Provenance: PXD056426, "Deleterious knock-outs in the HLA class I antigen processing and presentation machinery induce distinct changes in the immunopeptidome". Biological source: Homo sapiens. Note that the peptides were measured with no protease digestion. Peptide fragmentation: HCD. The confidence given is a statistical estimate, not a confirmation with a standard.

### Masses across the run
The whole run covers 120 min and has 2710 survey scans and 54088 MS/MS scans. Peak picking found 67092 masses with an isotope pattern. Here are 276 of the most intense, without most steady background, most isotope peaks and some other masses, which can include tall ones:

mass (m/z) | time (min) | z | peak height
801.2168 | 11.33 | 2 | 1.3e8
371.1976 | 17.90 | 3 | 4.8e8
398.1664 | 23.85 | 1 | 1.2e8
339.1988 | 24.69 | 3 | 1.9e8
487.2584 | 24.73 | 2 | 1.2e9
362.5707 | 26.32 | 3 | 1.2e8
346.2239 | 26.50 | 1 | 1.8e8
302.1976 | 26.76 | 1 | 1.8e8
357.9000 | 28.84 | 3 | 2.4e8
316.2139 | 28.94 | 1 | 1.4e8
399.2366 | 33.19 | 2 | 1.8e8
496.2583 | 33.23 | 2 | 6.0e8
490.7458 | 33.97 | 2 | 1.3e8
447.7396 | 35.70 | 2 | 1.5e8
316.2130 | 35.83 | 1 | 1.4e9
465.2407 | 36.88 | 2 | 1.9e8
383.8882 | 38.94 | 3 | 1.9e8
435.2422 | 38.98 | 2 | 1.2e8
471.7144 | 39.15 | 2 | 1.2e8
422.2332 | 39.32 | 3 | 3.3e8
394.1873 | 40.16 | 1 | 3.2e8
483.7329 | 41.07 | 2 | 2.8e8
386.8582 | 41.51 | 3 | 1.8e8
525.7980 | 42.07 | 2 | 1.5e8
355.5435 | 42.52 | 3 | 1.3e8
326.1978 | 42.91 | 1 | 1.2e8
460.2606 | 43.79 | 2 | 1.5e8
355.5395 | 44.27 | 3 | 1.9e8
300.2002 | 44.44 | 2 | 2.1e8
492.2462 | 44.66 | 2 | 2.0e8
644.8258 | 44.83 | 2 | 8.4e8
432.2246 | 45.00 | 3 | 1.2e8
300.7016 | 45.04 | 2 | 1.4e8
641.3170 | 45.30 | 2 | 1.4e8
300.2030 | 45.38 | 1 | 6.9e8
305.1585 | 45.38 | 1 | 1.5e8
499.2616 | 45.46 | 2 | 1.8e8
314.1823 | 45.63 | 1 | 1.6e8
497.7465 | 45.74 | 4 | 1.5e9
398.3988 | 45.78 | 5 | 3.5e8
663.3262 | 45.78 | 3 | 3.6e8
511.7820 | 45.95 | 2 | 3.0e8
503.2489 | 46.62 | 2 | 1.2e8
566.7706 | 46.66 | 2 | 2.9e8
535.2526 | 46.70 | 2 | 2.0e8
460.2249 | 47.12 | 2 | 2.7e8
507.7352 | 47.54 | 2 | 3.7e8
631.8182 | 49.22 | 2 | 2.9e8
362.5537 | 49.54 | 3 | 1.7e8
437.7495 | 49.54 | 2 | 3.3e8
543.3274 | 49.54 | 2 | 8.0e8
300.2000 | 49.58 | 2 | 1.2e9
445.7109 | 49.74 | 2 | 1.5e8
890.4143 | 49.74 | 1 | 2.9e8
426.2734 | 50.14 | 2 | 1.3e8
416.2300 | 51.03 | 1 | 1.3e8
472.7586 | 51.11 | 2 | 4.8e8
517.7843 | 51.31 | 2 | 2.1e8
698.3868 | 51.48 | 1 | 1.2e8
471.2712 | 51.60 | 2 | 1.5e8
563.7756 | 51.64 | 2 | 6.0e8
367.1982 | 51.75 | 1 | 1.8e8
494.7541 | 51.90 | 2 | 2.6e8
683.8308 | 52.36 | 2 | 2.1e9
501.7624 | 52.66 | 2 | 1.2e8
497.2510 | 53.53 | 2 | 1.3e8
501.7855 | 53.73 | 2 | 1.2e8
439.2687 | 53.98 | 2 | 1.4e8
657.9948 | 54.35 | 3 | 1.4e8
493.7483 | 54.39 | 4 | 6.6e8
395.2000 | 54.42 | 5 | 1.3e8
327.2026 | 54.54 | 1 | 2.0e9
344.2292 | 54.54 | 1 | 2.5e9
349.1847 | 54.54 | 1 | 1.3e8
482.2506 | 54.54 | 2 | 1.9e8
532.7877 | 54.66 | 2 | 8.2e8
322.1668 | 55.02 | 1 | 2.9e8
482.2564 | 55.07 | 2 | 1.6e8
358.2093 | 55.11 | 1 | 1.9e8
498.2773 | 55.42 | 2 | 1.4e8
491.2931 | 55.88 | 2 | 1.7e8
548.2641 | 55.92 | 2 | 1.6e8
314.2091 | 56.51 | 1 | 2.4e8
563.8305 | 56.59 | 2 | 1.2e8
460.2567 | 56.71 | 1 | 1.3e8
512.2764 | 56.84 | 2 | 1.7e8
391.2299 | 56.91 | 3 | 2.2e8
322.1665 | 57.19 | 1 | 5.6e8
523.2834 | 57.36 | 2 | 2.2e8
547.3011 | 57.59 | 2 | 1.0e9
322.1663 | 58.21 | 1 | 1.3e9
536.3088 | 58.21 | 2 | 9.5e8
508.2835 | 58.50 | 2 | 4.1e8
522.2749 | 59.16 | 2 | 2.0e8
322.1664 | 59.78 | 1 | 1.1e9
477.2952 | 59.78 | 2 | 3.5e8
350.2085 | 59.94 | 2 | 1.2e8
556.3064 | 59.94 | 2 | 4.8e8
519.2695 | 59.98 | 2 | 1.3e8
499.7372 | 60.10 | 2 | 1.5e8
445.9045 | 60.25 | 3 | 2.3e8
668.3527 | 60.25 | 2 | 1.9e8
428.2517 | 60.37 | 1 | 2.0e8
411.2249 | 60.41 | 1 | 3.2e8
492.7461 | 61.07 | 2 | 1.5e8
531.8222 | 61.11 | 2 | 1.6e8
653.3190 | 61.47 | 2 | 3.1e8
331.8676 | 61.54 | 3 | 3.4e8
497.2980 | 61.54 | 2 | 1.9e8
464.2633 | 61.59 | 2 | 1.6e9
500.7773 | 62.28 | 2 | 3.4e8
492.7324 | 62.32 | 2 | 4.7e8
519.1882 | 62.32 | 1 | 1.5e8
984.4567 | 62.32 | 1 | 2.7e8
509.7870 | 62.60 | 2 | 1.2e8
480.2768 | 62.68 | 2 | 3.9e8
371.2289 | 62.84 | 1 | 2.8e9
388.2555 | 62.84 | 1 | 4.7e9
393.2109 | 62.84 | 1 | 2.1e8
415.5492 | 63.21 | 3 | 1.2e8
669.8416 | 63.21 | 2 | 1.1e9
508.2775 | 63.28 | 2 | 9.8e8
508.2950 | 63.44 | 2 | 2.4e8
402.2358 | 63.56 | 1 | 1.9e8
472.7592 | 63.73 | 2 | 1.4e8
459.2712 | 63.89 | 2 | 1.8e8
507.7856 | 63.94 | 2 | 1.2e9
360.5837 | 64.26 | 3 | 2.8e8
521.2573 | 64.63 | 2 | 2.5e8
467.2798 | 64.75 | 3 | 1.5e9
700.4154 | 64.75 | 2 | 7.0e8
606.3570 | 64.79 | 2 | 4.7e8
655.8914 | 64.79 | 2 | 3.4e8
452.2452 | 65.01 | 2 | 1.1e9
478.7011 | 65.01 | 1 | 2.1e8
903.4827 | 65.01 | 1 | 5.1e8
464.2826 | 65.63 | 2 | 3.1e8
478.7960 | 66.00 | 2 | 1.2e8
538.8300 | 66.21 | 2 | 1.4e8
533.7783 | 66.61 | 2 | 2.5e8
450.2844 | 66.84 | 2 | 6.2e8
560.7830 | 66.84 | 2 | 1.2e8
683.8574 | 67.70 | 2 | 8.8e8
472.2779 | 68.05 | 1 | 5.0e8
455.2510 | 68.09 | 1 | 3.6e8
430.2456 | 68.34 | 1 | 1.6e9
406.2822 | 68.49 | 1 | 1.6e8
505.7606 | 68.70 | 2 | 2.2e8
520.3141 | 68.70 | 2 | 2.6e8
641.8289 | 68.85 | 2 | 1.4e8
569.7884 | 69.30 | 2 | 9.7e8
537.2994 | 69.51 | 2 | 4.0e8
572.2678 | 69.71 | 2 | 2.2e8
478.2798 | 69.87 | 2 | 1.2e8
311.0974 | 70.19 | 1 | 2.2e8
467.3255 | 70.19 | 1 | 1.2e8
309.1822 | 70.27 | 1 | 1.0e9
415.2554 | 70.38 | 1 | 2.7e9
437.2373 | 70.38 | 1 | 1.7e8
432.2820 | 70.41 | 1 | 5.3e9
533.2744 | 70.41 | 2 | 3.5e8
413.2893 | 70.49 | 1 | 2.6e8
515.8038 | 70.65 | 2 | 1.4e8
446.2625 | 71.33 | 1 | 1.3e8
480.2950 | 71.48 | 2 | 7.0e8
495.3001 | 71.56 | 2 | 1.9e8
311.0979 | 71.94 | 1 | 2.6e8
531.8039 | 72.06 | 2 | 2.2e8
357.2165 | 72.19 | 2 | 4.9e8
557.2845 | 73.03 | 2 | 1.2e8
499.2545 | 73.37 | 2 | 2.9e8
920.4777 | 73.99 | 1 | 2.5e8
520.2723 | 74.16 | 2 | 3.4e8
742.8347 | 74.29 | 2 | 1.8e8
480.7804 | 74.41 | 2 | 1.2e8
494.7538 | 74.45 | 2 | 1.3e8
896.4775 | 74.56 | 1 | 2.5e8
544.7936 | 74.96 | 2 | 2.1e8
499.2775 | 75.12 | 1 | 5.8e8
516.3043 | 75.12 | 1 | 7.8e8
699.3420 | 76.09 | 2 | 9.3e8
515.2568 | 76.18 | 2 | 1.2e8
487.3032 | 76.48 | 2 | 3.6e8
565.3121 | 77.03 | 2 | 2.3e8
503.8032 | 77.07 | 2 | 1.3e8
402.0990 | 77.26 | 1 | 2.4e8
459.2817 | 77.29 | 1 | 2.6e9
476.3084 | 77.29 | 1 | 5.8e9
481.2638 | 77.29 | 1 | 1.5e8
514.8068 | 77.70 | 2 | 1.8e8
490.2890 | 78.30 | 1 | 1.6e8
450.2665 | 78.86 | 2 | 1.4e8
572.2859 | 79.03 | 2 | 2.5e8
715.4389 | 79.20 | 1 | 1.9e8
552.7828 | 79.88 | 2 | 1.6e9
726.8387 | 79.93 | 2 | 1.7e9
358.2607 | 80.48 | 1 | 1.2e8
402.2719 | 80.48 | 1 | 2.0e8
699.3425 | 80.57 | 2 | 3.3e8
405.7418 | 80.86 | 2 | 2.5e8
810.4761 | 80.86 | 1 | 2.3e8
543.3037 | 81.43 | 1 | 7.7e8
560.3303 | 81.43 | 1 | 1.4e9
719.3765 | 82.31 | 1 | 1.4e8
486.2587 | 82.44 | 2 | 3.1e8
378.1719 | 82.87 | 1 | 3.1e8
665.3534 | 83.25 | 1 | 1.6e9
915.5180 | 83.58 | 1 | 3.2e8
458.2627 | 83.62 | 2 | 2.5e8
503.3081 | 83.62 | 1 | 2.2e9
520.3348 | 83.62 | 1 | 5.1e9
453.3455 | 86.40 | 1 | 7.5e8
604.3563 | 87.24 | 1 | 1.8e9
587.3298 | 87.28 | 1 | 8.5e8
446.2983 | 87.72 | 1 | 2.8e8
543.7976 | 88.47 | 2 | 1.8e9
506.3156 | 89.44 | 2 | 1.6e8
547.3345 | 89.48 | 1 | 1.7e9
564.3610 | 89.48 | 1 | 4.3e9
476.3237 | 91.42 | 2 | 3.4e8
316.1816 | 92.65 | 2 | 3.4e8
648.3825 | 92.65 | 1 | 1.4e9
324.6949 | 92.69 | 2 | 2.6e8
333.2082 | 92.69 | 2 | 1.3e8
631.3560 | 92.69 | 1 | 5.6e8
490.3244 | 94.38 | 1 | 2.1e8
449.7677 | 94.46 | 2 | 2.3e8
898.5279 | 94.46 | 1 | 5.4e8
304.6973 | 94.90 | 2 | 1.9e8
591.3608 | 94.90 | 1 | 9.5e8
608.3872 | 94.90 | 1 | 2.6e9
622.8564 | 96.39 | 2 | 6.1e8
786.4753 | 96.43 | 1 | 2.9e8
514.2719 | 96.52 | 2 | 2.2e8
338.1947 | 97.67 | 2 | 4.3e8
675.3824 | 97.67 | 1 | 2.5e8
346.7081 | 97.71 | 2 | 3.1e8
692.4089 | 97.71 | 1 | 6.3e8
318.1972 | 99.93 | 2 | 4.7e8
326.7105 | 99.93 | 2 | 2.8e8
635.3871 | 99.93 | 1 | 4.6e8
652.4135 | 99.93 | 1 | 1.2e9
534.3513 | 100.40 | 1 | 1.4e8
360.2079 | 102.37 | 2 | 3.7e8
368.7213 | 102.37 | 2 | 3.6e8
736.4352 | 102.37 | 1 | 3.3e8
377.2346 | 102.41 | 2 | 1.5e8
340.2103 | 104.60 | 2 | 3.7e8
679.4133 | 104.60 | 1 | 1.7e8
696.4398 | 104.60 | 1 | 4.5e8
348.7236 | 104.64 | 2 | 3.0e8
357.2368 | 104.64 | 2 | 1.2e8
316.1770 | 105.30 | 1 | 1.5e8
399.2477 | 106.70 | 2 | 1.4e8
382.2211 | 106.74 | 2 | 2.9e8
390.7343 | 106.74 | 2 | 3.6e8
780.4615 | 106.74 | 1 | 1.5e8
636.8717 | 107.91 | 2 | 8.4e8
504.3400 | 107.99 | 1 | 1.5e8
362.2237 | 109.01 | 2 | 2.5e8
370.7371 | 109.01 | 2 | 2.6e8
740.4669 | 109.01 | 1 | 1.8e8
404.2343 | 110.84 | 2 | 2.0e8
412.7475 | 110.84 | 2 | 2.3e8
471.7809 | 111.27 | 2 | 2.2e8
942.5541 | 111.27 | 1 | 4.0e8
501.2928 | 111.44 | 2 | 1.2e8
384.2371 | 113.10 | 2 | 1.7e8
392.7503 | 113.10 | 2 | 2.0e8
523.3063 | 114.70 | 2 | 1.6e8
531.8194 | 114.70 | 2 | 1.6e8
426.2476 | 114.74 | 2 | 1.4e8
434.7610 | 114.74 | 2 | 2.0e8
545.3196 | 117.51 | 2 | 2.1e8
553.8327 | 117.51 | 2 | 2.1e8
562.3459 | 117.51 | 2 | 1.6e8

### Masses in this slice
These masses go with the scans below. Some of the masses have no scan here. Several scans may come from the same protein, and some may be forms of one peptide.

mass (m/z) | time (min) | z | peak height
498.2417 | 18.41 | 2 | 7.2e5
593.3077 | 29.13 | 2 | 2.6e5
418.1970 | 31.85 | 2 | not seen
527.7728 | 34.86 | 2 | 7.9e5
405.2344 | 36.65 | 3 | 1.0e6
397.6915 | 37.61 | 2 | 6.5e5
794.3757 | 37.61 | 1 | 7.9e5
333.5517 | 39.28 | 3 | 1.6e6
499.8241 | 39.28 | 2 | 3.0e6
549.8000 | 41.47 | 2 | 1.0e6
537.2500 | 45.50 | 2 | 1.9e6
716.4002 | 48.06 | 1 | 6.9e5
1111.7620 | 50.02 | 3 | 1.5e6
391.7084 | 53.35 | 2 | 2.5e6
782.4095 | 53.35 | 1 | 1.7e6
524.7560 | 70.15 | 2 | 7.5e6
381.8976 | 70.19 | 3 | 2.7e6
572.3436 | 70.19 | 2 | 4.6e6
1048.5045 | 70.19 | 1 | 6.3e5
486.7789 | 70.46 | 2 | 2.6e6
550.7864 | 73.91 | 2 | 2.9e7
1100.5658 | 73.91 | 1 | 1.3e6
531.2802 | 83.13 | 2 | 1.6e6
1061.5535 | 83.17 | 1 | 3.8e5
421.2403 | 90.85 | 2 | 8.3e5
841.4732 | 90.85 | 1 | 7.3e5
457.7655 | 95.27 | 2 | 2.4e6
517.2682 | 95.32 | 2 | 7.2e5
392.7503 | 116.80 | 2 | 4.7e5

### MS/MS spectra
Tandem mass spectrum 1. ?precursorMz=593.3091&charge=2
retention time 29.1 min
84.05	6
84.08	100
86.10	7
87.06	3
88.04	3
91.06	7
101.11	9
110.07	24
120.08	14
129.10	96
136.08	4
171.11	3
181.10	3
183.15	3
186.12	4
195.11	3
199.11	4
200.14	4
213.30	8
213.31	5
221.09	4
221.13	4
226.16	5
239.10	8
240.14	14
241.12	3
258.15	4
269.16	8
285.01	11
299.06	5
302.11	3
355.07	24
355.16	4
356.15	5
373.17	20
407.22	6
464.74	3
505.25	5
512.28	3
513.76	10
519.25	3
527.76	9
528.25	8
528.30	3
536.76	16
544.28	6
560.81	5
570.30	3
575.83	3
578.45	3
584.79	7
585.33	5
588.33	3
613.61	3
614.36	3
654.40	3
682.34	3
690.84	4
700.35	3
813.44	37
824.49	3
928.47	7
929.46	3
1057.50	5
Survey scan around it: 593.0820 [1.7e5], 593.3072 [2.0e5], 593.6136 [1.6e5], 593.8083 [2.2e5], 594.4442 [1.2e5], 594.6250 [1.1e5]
Peptide matches:
  KEDPQRYHL | 99%
Source protein: Proline-rich protein 12 (PRR12, Q9ULL5)
Labelled peaks:
84.08  immonium K-NH3
813.44  y6
110.07  immonium H
373.17  b3
240.14  b2-H2O
101.11  a1
527.76  b8²⁺
269.16  y2
86.10  immonium L/I
928.47  y7
584.79  parent-NH3²⁺
407.22  y6²⁺
84.05  immonium E-H2O
1057.50  y8
356.15  b3-NH3
136.08  immonium Y
258.15  b2
355.16  b3-H2O
241.12  b2-NH3
682.34  int(PQRYH)
519.25  b8-NH3²⁺
88.04  immonium D
464.74  y7²⁺
588.33  y4

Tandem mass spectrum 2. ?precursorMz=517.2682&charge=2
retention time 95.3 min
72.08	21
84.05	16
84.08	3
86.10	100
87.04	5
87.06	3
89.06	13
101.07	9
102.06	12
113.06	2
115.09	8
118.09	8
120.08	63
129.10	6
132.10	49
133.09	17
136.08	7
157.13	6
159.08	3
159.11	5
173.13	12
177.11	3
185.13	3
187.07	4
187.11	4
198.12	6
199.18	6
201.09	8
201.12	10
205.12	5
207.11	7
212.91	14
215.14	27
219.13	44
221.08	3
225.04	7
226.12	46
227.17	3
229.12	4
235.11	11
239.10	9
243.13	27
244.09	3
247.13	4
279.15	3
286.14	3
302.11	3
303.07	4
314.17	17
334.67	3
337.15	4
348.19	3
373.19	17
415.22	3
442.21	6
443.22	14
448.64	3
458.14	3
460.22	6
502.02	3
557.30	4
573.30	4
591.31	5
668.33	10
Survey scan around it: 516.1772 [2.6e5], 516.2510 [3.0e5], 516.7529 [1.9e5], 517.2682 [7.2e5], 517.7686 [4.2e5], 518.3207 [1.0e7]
Peptide matches:
  LEAEPQFSL | 99%
Source protein: eEF1A lysine and N-terminal methyltransferase (METTL13, Q8N6R0)
Labelled peaks:
86.10  immonium L/I
120.08  immonium F
132.10  y1
226.12  int(PQ)
219.13  y2
243.13  b2
215.14  a2
314.17  b3
373.19  int(PQF)
84.05  immonium E-H2O
443.22  b4
102.06  immonium E
235.11  int(FS)
668.33  b6
201.12  y2-H2O
101.07  immonium Q
201.09  int(EA)
207.11  int(FS-CO)
198.12  int(PQ-CO)
460.22  int(PQFS)
591.31  y5
573.30  y5-H2O
415.22  a4
348.19  y3-H2O

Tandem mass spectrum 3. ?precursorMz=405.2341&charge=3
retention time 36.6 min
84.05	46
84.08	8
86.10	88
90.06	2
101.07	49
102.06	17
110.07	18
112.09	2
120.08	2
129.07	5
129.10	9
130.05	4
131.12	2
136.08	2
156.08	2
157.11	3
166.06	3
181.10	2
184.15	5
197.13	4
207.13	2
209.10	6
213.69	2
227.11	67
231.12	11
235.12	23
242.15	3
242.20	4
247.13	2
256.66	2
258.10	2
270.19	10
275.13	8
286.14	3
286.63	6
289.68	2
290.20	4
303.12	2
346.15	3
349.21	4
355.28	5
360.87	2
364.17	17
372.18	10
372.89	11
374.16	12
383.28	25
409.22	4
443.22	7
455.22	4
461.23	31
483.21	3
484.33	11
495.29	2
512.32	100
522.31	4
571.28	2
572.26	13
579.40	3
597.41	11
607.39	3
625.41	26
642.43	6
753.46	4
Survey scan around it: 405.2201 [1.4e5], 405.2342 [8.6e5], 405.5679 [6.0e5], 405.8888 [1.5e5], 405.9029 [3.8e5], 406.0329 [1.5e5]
Peptide matches:
  RILEIQPHHA | 99%
Source protein: GPI ethanolamine phosphate transferase 3, catalytic subunit (PIGO, Q8TEQ8)
Labelled peaks:
512.32  b4
86.10  immonium L/I
227.11  y2
101.07  immonium Q
84.05  immonium E-H2O
461.23  y4
625.41  b5
383.28  b3
235.12  int(PH)
110.07  immonium H
102.06  immonium E
364.17  y3
572.26  y5-NH3
484.33  a4
231.12  y4²⁺
597.41  a5
372.18  int(PHH)
270.19  b2
275.13  int(HH)
443.22  y4-H2O
286.63  y5-NH3²⁺
209.10  y2-H2O
355.28  a3
242.20  a2
753.46  b6
242.15  int(IQ)
607.39  b5-H2O
112.09  immonium R-NH3
247.13  int(HH-CO)
495.29  b4-NH3
256.66  b4²⁺
90.06  y1
207.13  int(PH-CO)

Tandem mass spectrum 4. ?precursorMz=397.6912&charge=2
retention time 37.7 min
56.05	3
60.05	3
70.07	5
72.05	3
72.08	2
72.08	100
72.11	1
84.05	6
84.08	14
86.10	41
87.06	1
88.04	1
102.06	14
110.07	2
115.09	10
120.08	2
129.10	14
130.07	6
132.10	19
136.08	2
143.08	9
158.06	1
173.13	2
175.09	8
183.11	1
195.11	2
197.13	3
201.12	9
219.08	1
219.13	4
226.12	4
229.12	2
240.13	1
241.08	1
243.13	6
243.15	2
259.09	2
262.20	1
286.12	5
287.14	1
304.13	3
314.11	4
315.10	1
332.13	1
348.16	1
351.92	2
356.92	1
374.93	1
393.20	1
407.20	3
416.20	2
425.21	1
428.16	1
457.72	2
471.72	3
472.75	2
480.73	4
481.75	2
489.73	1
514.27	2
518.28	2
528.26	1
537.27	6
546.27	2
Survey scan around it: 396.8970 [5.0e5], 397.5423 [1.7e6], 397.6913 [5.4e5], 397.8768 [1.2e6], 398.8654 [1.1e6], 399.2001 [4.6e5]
Peptide matches:
  AASGAAM(ox)SL | 95%
Source protein: Amino acid transporter heavy chain SLC3A2 (SLC3A2, P08195)
Labelled peaks:
86.10  immonium L/I
132.10  y1
115.09  a2
201.12  y2-H2O
143.08  b2
219.13  y2
60.05  immonium S
287.14  b4
348.16  y3-H2O

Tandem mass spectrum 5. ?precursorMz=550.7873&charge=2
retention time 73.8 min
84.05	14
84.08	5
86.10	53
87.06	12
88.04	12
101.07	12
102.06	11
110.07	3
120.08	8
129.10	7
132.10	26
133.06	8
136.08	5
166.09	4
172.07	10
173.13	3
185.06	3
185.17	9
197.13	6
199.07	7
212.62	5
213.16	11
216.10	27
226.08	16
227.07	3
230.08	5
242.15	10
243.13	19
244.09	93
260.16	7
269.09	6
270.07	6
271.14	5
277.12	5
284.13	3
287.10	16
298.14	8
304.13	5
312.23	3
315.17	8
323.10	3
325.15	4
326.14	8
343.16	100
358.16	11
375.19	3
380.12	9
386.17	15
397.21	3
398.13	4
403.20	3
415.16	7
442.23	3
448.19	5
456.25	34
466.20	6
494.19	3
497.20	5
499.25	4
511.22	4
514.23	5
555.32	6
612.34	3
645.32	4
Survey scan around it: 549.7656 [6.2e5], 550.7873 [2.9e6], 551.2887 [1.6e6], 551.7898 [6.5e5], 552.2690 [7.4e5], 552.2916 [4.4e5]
Peptide matches:
  NEVIVGNDQL | 99%
Source protein: Translation initiation factor eIF2B subunit gamma (EIF2B3, Q9NR50)
Labelled peaks:
343.16  b3
244.09  b2
86.10  immonium L/I
456.25  b4
216.10  a2
132.10  y1
243.13  y2-NH3
226.08  b2-H2O
287.10  int(GND)
386.17  int(VGND)
84.05  immonium E-H2O
101.07  immonium Q
87.06  a1
88.04  immonium D
358.16  y3-NH3
102.06  immonium E
213.16  int(VI)
242.15  y2-H2O
172.07  int(GN)
185.17  int(VI-CO)
326.14  b3-NH3
315.17  a3
260.16  y2
415.16  int(GNDQ)
555.32  b5
230.08  int(ND)
271.14  int(VGN)
325.15  b3-H2O
645.32  y6
227.07  b2-NH3
375.19  y3
312.23  int(VIV)
612.34  b6

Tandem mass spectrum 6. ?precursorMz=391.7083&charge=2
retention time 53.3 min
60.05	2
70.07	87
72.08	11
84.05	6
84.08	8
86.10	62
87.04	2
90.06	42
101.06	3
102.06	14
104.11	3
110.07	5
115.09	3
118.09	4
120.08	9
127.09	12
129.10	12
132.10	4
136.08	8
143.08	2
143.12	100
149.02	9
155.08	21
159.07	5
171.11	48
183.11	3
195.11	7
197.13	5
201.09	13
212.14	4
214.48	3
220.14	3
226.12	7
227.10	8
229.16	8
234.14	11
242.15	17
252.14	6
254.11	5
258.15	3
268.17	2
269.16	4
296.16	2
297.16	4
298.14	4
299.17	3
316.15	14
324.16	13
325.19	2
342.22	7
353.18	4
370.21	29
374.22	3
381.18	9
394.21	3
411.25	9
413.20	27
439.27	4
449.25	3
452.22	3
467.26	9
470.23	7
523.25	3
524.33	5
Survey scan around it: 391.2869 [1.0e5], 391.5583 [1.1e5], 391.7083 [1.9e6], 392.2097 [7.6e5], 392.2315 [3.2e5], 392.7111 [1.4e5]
Peptide matches:
  GLAAGPPEA | 99%
Source protein: FLYWCH family member 2 (FLYWCH2, Q96CP2)
Labelled peaks:
143.12  a2
70.07  immonium P
86.10  immonium L/I
171.11  b2
90.06  y1
370.21  b5
413.20  y4
155.08  int(GP)
242.15  b3
316.15  y3
102.06  immonium E
324.16  int(PPE)
201.09  y2-H2O
127.09  int(GP-CO)
467.26  b6
381.18  int(GPPE)
227.10  int(PE)
342.22  a5
470.23  y5
195.11  int(PP)
226.12  int(AGP)
84.05  immonium E-H2O
252.14  int(GPP)
297.16  int(AAGP)
298.14  y3-H2O
439.27  a6
449.25  b6-H2O
523.25  y6-H2O
115.09  int(AA-CO)
452.22  y5-H2O
143.08  int(AA)

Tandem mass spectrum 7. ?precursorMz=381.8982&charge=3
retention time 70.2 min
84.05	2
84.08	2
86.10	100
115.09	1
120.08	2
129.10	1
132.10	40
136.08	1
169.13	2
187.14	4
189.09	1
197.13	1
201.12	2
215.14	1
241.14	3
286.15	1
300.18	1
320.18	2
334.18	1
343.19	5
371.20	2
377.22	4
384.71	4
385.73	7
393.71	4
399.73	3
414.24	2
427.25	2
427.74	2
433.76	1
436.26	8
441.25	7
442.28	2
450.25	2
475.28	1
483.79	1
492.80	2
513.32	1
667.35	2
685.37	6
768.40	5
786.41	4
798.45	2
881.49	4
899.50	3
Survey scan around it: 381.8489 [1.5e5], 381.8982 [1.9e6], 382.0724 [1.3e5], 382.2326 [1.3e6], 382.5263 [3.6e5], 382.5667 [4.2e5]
Peptide matches:
  REKVGDITIL | 99%
Source protein: Short-chain dehydrogenase/reductase 3 (DHRS3, O75911)
Labelled peaks:
86.10  immonium L/I
132.10  y1
441.25  b8-H2O²⁺
685.37  b6
343.19  b6²⁺
881.49  b8-H2O
187.14  int(IT-CO)
399.73  b7²⁺
899.50  b8
667.35  b6-H2O
450.25  b8²⁺
798.45  b7
84.05  immonium E-H2O
414.24  b3
84.08  immonium K-NH3
334.18  b6-H2O²⁺
215.14  int(IT)
286.15  b2
197.13  int(IT-H2O)
513.32  b4

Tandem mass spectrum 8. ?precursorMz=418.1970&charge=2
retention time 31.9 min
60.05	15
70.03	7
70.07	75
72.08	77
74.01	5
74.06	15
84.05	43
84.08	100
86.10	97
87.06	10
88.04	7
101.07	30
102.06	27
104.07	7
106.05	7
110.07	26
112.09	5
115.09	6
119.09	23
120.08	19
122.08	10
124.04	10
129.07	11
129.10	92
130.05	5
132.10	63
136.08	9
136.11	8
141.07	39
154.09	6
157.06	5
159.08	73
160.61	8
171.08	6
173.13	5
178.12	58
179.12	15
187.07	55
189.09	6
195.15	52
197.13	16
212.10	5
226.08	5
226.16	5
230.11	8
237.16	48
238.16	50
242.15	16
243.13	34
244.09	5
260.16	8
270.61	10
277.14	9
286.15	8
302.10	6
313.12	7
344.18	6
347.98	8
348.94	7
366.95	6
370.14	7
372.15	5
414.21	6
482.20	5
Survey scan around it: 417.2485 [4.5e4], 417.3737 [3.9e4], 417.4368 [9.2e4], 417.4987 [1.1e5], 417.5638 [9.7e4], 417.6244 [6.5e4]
Peptide matches:
  GEGGSSTQL | 95%
Source protein: E3 ubiquitin-protein ligase HUWE1 (HUWE1, Q7Z6Z7)
Labelled peaks:
86.10  immonium L/I
159.08  a2
132.10  y1
187.07  b2
84.05  immonium E-H2O
243.13  y2-NH3
101.07  immonium Q
102.06  immonium E
242.15  y2-H2O
60.05  immonium S
74.06  immonium T
260.16  y2
370.14  b5-H2O
344.18  y3-NH3
244.09  b3
226.08  b3-H2O

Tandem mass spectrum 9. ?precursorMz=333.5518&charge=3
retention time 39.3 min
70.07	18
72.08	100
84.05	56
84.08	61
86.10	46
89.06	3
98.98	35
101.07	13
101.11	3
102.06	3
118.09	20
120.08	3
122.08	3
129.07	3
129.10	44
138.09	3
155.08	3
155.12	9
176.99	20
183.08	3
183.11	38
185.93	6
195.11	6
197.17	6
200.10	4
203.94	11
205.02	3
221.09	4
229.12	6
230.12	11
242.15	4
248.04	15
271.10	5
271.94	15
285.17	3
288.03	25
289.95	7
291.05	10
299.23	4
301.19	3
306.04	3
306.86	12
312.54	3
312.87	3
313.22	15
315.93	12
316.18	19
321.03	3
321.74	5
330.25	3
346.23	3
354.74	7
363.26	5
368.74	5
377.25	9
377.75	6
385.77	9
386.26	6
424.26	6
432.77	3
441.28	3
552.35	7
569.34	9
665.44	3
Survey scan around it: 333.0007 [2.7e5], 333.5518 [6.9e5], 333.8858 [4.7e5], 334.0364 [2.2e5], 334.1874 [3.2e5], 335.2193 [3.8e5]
Peptide matches:
  KLAKLQAQV | 90%
Source protein: Transcription factor BTF3 (BTF3, P20290) (or a close relative)
Labelled peaks:
72.08  immonium V
84.08  immonium K-NH3
84.05  immonium Q-NH3
86.10  immonium L/I
118.09  y1
313.22  b3
101.07  immonium Q
377.25  b7²⁺
229.12  y2-NH3
368.74  b7-NH3²⁺
441.28  b8²⁺
101.11  a1
665.44  b6-NH3
432.77  b8-NH3²⁺

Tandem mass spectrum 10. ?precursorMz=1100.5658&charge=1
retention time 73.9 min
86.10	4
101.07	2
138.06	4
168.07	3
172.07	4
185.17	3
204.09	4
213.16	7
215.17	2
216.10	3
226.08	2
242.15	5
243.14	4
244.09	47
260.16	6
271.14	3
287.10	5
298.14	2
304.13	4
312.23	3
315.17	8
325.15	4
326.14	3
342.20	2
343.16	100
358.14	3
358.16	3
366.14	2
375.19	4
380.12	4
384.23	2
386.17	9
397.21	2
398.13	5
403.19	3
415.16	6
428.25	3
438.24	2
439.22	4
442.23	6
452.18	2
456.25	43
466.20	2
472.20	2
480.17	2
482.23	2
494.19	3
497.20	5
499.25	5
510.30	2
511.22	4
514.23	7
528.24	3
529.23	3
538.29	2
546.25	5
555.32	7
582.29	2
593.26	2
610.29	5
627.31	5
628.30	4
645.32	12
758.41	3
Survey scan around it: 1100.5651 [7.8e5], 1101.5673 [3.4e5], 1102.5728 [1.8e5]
The same neutral mass as scan 5, at another charge and at about the same time. Recurring here: scan 5's b2, b3, b4, b5, y2, y3 and y6.
Peptide matches:
  NEVIVGNDQL | 99%
Source protein: Translation initiation factor eIF2B subunit gamma (EIF2B3, Q9NR50)
Labelled peaks:
343.16  b3
244.09  b2
456.25  b4
645.32  y6
386.17  int(VGND)
315.17  a3
213.16  int(VI)
555.32  b5
415.16  int(GNDQ)
260.16  y2
287.10  int(GND)
242.15  y2-H2O
627.31  y6-H2O
546.25  y5
86.10  immonium L/I
628.30  y6-NH3
375.19  y3
172.07  int(GN)
358.14  int(NDQ)
312.23  int(VIV)
185.17  int(VI-CO)
758.41  y7
428.25  a4
529.23  y5-NH3
271.14  int(VGN)
216.10  a2
528.24  y5-H2O
538.29  b5-NH3
101.07  immonium Q
342.20  int(EVI)
384.23  int(IVGN)

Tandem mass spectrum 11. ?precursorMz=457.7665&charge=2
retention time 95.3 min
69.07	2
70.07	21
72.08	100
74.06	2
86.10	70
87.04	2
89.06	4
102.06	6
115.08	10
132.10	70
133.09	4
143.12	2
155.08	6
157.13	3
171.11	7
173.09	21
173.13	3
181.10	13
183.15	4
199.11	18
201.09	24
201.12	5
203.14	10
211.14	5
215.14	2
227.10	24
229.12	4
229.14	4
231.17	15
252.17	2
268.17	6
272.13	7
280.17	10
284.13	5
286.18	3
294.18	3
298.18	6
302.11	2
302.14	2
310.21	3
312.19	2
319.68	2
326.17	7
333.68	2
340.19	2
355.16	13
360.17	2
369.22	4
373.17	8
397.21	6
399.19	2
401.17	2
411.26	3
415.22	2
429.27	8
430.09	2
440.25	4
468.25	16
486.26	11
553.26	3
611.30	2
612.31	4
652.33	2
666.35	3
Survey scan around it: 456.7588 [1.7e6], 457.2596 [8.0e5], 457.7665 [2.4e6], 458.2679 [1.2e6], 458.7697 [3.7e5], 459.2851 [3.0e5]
Peptide matches:
  AEATLPTVI | 99%
Source protein: GPI ethanolamine phosphate transferase 3, catalytic subunit (PIGO, Q8TEQ8)
Labelled peaks:
72.08  immonium V
132.10  y1
86.10  immonium L/I
201.09  b2
173.09  a2
70.07  immonium P
199.11  int(PT)
468.25  b5-H2O
231.17  y2
355.16  b4-H2O
181.10  int(PT-H2O)
486.26  b5
280.17  int(PTV-H2O)
429.27  y4
373.17  b4
272.13  b3
171.11  int(PT-CO)
268.17  int(ATL-H2O)
102.06  immonium E
298.18  int(PTV)
201.12  int(TV)
211.14  int(LP)
284.13  int(EAT-H2O)
183.15  int(LP-CO)
294.18  int(TLP-H2O)
286.18  int(ATL)
173.13  int(TV-CO)
411.26  y4-H2O
666.35  b7-H2O
74.06  immonium T
415.22  int(EATL)
312.19  int(TLP)
302.14  int(EAT)
215.14  int(TL)

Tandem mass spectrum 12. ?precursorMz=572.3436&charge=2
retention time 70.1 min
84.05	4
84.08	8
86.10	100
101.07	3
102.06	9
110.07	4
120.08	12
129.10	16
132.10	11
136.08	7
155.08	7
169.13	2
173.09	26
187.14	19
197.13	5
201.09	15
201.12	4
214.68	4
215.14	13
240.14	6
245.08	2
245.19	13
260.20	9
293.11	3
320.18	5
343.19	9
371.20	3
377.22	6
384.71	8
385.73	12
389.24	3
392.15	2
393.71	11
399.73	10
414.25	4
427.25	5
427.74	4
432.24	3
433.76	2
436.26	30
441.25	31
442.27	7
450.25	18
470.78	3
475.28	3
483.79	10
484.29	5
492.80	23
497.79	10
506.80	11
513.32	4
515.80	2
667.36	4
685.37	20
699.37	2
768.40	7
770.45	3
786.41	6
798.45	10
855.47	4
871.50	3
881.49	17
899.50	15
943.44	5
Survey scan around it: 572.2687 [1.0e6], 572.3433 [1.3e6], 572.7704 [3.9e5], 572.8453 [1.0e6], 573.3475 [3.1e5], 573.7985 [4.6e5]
Same neutral mass as scan 7, in a different charge state and at about the same time. Shared peaks include scan 7's b4, b6, b6²⁺, b7, b7²⁺, b8, b8²⁺ and y1.
Peptide matches:
  REKVGDITIL | 99%
Source protein: Short-chain dehydrogenase/reductase 3 (DHRS3, O75911)
Labelled peaks:
86.10  immonium L/I
441.25  b8-H2O²⁺
685.37  b6
187.14  int(IT-CO)
450.25  b8²⁺
881.49  b8-H2O
899.50  b8
245.19  y2
215.14  int(IT)
132.10  y1
506.80  b9²⁺
798.45  b7
497.79  b9-H2O²⁺
399.73  b7²⁺
102.06  immonium E
343.19  b6²⁺
84.08  immonium K-NH3
197.13  int(IT-H2O)
667.36  b6-H2O
84.05  immonium E-H2O
414.25  b3
513.32  b4
871.50  a8
770.45  a7

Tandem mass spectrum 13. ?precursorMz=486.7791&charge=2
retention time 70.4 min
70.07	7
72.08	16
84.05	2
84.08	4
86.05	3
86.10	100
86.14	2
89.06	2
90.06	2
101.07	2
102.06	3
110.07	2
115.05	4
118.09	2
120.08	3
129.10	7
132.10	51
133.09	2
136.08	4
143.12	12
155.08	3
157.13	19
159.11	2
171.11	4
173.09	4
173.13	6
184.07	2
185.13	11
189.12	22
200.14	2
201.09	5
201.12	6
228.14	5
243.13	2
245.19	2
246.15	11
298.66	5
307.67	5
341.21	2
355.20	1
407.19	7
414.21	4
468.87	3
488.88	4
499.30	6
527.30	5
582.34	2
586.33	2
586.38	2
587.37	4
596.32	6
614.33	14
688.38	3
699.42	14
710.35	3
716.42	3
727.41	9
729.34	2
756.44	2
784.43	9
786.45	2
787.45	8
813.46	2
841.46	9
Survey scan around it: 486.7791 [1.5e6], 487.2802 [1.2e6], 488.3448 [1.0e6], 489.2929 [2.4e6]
Peptide matches:
  REQISIGGL | 99%
Source protein: Kinase D-interacting substrate of 220 kDa (KIDINS220, Q9ULH0)
Labelled peaks:
86.10  immonium L/I
132.10  y1
189.12  y2
699.42  a6
614.33  b5
246.15  y3
727.41  b6
841.46  b8
784.43  b7
499.30  a4
596.32  b5-H2O
173.13  int(IS-CO)
201.12  int(IS)
527.30  b4
307.67  b5²⁺
228.14  y3-H2O
298.66  b5-H2O²⁺
171.11  y2-H2O
414.21  b3
115.05  int(GG)
102.06  immonium E
84.05  immonium E-H2O
101.07  immonium Q
756.44  a7
586.33  a5
813.46  a8
355.20  b6-H2O²⁺

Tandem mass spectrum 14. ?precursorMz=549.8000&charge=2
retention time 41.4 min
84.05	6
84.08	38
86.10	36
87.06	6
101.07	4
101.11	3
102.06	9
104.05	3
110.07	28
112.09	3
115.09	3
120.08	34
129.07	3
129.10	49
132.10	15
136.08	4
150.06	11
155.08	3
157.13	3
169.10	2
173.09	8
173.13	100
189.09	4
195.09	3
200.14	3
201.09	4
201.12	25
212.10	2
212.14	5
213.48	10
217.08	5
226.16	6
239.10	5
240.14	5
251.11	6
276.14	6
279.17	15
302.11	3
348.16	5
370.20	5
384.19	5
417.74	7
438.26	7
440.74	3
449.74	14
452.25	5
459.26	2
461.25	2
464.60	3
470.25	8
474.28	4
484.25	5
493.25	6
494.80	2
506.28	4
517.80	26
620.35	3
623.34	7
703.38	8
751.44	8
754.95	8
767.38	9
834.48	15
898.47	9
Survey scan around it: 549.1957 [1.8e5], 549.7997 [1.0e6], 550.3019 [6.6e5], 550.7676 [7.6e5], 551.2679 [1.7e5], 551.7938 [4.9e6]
Peptide matches:
  SIM(ox)KKSEFL | 99%
Source protein: DNA-directed RNA polymerase III subunit RPC1 (POLR3A, O14802)
Labelled peaks:
173.13  a2
84.08  immonium K-NH3
86.10  immonium L/I
120.08  immonium F
517.80  parent-CH4SO²⁺
201.12  b2
279.17  y2
834.48  y7-CH4SO
132.10  y1
449.74  y7²⁺
102.06  immonium E
898.47  y7
751.44  y6
623.34  y5
417.74  y7-CH4SO²⁺
276.14  int(M(ox)K)
84.05  immonium E-H2O
217.08  int(SE)
348.16  b3
484.25  b8²⁺
506.28  y8²⁺
189.09  int(SE-CO)
474.28  y8-CH4SO²⁺
104.05  immonium M
440.74  y7-H2O²⁺
101.11  immonium K

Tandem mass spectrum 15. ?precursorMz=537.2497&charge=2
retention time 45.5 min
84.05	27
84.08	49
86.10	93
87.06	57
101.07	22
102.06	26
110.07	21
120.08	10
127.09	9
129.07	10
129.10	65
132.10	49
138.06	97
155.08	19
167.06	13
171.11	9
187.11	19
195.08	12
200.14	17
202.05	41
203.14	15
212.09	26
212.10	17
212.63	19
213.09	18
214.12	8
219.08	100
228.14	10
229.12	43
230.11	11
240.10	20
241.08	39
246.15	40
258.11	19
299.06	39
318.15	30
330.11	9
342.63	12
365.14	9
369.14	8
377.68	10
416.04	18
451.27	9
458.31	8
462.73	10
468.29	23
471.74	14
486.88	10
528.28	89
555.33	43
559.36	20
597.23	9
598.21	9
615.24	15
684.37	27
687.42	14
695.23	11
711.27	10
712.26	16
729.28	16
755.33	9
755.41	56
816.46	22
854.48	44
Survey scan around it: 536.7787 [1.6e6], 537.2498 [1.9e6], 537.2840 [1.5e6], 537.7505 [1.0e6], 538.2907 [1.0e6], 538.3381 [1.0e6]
Peptide matches:
  QEENNNVNL | 99%
Source protein: RecQ-mediated genome instability protein 1 (RMI1, Q9H9A7)
Labelled peaks:
86.10  immonium L/I
87.06  immonium N
132.10  y1
229.12  y2-NH3
246.15  y2
241.08  b2-NH3
84.05  immonium E-H2O
102.06  immonium E
101.07  a1
240.10  b2-H2O
258.11  b2
712.26  b6-NH3
729.28  b6
615.24  b5
230.11  a2
711.27  b6-H2O
228.14  y2-H2O
597.23  b5-H2O
598.21  b5-NH3
369.14  b3-H2O

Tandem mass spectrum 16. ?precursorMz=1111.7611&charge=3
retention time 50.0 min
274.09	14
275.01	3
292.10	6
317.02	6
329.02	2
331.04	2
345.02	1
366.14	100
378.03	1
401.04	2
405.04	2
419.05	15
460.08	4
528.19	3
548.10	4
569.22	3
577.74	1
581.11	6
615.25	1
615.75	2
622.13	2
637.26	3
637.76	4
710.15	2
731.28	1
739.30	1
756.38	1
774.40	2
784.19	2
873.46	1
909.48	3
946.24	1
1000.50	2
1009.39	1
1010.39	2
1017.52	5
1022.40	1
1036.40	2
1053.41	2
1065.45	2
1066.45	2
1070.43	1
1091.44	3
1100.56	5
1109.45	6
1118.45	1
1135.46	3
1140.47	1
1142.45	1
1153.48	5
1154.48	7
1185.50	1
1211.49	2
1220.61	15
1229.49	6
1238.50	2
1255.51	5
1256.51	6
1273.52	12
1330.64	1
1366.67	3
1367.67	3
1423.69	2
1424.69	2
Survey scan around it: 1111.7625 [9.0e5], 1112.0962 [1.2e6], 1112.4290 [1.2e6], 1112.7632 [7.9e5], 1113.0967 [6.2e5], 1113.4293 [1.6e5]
Peptide matches: no peptide assigned

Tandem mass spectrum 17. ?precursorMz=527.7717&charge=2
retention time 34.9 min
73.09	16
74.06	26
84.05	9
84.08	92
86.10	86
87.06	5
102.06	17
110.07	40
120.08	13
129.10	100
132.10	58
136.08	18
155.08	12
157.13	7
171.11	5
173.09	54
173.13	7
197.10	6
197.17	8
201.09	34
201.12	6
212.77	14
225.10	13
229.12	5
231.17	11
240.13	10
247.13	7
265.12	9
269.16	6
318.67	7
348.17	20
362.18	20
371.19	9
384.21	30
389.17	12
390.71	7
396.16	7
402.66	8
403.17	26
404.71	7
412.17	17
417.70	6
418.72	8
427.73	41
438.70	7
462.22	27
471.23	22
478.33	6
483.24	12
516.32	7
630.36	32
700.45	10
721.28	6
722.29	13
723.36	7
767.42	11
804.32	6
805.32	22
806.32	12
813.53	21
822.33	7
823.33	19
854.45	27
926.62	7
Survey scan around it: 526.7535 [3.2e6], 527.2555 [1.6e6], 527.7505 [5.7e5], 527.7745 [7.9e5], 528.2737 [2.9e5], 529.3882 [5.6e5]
Peptide matches:
  AESHNRIDL | 99%
Source protein: Kelch-like protein 8 (KLHL8, Q9P2G9)
Labelled peaks:
86.10  immonium L/I
132.10  y1
173.09  a2
427.73  y7²⁺
110.07  immonium H
201.09  b2
630.36  y5
384.21  y6²⁺
854.45  y7
462.22  b8²⁺
348.17  b6²⁺
102.06  immonium E
225.10  int(SH)
483.24  y8-H2O²⁺
767.42  y6
84.05  immonium E-H2O
418.72  y7-H2O²⁺
247.13  y2
516.32  y4
404.71  b7²⁺
197.10  int(SH-CO)
229.12  y2-H2O
87.06  immonium N

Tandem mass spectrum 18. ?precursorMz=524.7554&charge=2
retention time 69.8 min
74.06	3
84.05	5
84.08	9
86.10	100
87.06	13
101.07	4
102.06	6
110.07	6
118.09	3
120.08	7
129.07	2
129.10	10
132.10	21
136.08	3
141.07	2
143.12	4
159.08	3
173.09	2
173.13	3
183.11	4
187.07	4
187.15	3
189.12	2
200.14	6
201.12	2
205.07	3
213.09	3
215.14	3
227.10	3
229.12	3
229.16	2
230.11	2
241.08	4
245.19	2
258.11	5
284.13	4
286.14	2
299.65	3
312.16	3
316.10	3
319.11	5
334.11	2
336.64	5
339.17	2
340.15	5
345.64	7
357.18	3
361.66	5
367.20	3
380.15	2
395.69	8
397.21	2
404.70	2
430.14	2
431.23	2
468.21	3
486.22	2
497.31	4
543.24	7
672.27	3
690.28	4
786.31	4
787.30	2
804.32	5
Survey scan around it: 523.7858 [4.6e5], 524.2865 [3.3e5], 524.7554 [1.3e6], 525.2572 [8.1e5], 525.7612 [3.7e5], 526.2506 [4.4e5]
Peptide matches:
  QEVEGM(ox)NIL | 99%
Source protein: Neutral amino acid transporter B(0) (SLC1A5, Q15758)
Labelled peaks:
86.10  immonium L/I
132.10  y1
87.06  immonium N
543.24  b5
102.06  immonium E
84.05  immonium E-H2O
804.32  b7
258.11  b2
319.11  int(GM(ox)N)
340.15  b3-NH3
101.07  a1
690.28  b6
786.31  b7-H2O
241.08  b2-NH3
187.07  int(EG)
357.18  b3
229.12  int(EV)
316.10  int(EGM(ox)-H2O)
205.07  int(GM(ox))
468.21  b4-H2O
159.08  int(EG-CO)
672.27  b6-H2O
486.22  b4
286.14  int(VEG)
245.19  y2
334.11  int(EGM(ox))
339.17  b3-H2O
201.12  int(EV-CO)
787.30  b7-NH3
230.11  a2

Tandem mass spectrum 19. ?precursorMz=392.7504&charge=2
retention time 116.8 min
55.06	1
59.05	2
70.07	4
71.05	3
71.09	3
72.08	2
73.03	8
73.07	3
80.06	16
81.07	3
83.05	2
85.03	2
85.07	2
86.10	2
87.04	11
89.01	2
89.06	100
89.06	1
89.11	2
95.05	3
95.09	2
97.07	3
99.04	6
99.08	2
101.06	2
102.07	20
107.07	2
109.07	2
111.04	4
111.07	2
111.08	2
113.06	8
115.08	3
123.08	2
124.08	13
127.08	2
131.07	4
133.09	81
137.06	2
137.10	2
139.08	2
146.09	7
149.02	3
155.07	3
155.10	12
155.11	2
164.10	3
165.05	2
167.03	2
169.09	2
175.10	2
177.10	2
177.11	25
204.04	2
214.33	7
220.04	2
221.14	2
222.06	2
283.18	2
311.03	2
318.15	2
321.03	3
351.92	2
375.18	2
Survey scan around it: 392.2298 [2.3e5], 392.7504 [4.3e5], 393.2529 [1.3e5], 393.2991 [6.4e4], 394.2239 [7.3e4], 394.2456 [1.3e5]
Peptide matches: unknown

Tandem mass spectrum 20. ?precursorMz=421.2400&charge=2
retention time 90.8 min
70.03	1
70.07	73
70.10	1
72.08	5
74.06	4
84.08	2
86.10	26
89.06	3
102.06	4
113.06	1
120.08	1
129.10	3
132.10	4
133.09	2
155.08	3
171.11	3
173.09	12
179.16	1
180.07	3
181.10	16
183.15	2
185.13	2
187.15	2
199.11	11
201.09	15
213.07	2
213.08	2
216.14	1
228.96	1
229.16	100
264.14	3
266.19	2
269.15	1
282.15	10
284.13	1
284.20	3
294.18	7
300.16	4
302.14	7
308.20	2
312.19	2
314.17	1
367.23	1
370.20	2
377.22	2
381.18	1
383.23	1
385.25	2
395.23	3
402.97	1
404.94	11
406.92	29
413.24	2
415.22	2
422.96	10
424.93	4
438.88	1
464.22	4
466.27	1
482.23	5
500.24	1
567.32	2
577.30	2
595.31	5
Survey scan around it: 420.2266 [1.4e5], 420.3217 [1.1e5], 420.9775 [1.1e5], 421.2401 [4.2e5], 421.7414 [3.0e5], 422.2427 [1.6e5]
Peptide matches:
  AETPTIPL | 95%
Source protein: MICOS complex subunit MIC60 (IMMT, Q16891)
Labelled peaks:
229.16  y2
70.07  immonium P
86.10  immonium L/I
181.10  int(TP-H2O)
201.09  b2
173.09  a2
199.11  int(TP)
282.15  int(TPT-H2O)
302.14  b3
294.18  int(PTI-H2O)
482.23  b5-H2O
595.31  b6-H2O
102.06  immonium E
74.06  immonium T
132.10  y1
300.16  int(TPT)
171.11  int(TP-CO)
312.19  int(PTI)
413.24  int(TPTI)
284.13  b3-H2O
381.18  b4-H2O
500.24  b5

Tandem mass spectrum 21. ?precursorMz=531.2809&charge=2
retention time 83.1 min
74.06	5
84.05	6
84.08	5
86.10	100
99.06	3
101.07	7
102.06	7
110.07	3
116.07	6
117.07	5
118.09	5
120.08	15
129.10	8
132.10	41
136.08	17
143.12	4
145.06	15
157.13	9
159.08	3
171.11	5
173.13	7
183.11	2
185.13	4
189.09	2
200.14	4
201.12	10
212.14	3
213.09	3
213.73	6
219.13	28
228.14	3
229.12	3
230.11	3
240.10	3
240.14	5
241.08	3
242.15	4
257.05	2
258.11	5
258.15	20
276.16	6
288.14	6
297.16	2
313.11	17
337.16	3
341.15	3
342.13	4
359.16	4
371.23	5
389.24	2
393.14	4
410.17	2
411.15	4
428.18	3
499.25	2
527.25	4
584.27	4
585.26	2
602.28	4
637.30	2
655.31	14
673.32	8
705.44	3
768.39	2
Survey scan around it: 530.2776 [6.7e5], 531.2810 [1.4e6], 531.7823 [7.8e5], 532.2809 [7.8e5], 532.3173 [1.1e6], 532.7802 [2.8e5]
Peptide matches:
  QETSVGALGSL | 99%
Source protein: Protein PIMREG (PIMREG, Q9BSJ6)
Labelled peaks:
86.10  immonium L/I
132.10  y1
219.13  y2
258.15  y3-H2O
145.06  int(GS)
655.31  b7-H2O
201.12  y2-H2O
157.13  int(AL-CO)
673.32  b7
102.06  immonium E
101.07  a1
84.05  immonium E-H2O
276.16  y3
258.11  b2
371.23  y4-H2O
117.07  int(GS-CO)
171.11  int(LG)
74.06  immonium T
242.15  int(GAL)
143.12  int(LG-CO)
527.25  b5-H2O
584.27  b6-H2O
185.13  int(AL)
602.28  b6
342.13  b3-NH3
359.16  b3
228.14  int(VGA)
240.10  b2-H2O
341.15  b3-H2O
230.11  a2
241.08  b2-NH3
428.18  b4-H2O
768.39  b8-H2O
585.26  b6-NH3
189.09  int(TS)
389.24  y4

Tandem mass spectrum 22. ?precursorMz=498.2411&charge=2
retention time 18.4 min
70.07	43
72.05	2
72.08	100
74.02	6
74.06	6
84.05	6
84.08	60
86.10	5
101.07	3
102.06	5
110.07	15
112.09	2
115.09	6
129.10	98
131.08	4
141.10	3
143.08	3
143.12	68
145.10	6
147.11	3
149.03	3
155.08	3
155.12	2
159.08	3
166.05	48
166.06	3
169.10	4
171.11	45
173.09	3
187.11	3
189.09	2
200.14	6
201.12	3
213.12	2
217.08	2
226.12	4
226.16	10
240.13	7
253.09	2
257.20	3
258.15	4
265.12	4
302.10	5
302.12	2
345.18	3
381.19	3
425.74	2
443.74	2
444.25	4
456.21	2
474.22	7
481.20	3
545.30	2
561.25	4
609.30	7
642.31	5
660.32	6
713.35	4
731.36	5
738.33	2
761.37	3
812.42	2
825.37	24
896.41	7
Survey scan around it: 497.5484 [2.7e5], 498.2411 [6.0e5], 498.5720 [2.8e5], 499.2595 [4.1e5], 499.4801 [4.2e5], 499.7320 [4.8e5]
Peptide matches:
  VASEKESVM(ox) | 99%
Source protein: Neutral amino acid transporter B(0) (SLC1A5, Q15758)
Labelled peaks:
72.08  immonium V
143.12  a2
84.08  immonium K-NH3
166.05  y1
171.11  b2
825.37  y7
609.30  y5
474.22  int(SEKE)
896.41  y8
240.13  b3-H2O
84.05  immonium E-H2O
731.36  b7
102.06  immonium E
258.15  b3
713.35  b7-H2O
131.08  int(AS-CO)
444.25  int(KESV)
265.12  y2
169.10  int(SV-H2O)
761.37  y7-CH4SO
481.20  y4
159.08  int(AS)
345.18  int(SEK)
201.12  y2-CH4SO
187.11  int(SV)
738.33  y6
217.08  int(SE)
189.09  int(SE-CO)
812.42  b8-H2O
545.30  y5-CH4SO

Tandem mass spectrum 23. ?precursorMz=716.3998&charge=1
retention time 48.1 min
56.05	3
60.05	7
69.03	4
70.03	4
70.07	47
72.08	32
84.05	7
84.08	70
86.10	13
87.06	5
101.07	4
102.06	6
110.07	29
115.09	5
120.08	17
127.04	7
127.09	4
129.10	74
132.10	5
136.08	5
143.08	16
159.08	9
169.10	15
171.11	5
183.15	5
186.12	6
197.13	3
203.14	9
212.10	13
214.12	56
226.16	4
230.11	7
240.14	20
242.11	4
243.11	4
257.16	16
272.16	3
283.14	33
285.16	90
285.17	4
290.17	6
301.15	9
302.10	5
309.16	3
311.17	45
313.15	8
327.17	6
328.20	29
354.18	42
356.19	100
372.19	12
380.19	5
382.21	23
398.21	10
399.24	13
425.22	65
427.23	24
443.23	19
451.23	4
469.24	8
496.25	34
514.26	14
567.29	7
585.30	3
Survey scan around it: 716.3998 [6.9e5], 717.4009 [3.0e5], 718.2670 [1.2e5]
Peptide matches:
  SAAAAAAAL | 85%
Labelled peaks:
285.16  int(AAAA)
425.22  b6-H2O
214.12  int(AAA)
354.18  b5-H2O
496.25  b7-H2O
283.14  b4-H2O
443.23  b6
514.26  b7
86.10  immonium L/I
372.19  b5
301.15  b4
203.14  y2
159.08  b2
60.05  a1
230.11  b3
567.29  b8-H2O
132.10  y1
585.30  b8

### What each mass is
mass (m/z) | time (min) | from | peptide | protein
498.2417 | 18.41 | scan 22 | VASEKESVM(ox) | SLC1A5
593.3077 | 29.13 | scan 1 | KEDPQRYHL | PRR12
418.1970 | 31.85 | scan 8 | GEGGSSTQL | HUWE1
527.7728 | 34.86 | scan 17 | AESHNRIDL | KLHL8
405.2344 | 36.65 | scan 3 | RILEIQPHHA | PIGO
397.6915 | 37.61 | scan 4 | AASGAAM(ox)SL | SLC3A2
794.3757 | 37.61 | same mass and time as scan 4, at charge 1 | AASGAAM(ox)SL | SLC3A2
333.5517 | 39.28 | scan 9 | KLAKLQAQV | BTF3 (or a close relative)
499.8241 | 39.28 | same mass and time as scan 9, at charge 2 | KLAKLQAQV | BTF3 (or a close relative)
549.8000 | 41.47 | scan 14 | SIM(ox)KKSEFL | POLR3A
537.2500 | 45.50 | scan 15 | QEENNNVNL | RMI1
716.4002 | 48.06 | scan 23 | SAAAAAAAL | -
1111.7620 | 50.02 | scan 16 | no label | -
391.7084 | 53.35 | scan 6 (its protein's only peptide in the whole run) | GLAAGPPEA | FLYWCH2 (rests on one peptide)
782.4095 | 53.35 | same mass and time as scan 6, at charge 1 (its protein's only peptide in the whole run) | GLAAGPPEA | FLYWCH2 (rests on one peptide)
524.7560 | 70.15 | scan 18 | QEVEGM(ox)NIL | SLC1A5
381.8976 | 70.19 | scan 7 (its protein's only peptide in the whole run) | REKVGDITIL | DHRS3 (rests on one peptide)
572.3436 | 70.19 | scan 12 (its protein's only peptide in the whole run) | REKVGDITIL | DHRS3 (rests on one peptide)
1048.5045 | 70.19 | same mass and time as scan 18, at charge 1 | QEVEGM(ox)NIL | SLC1A5
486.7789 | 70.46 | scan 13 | REQISIGGL | KIDINS220
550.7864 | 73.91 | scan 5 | NEVIVGNDQL | EIF2B3
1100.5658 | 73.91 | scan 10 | NEVIVGNDQL | EIF2B3
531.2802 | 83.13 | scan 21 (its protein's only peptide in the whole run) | QETSVGALGSL | PIMREG (rests on one peptide)
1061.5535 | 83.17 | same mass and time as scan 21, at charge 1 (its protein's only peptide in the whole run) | QETSVGALGSL | PIMREG (rests on one peptide)
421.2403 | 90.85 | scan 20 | AETPTIPL | IMMT
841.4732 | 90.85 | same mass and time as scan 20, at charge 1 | AETPTIPL | IMMT
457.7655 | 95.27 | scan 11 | AEATLPTVI | PIGO
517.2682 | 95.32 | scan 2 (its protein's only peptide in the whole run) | LEAEPQFSL | METTL13 (rests on one peptide)
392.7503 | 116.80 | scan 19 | no label | -

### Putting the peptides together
- Scans 3 and 11: 2 peptides of GPI ethanolamine phosphate transferase 3, catalytic subunit (PIGO, Q8TEQ8). These scans cover residues 109-118 and 417-425 of its 1089 residues.
- Scans 18 and 22: 2 peptides of Neutral amino acid transporter B(0) (SLC1A5, Q15758). These scans cover residues 224-232 and 533-541 of its 541 residues.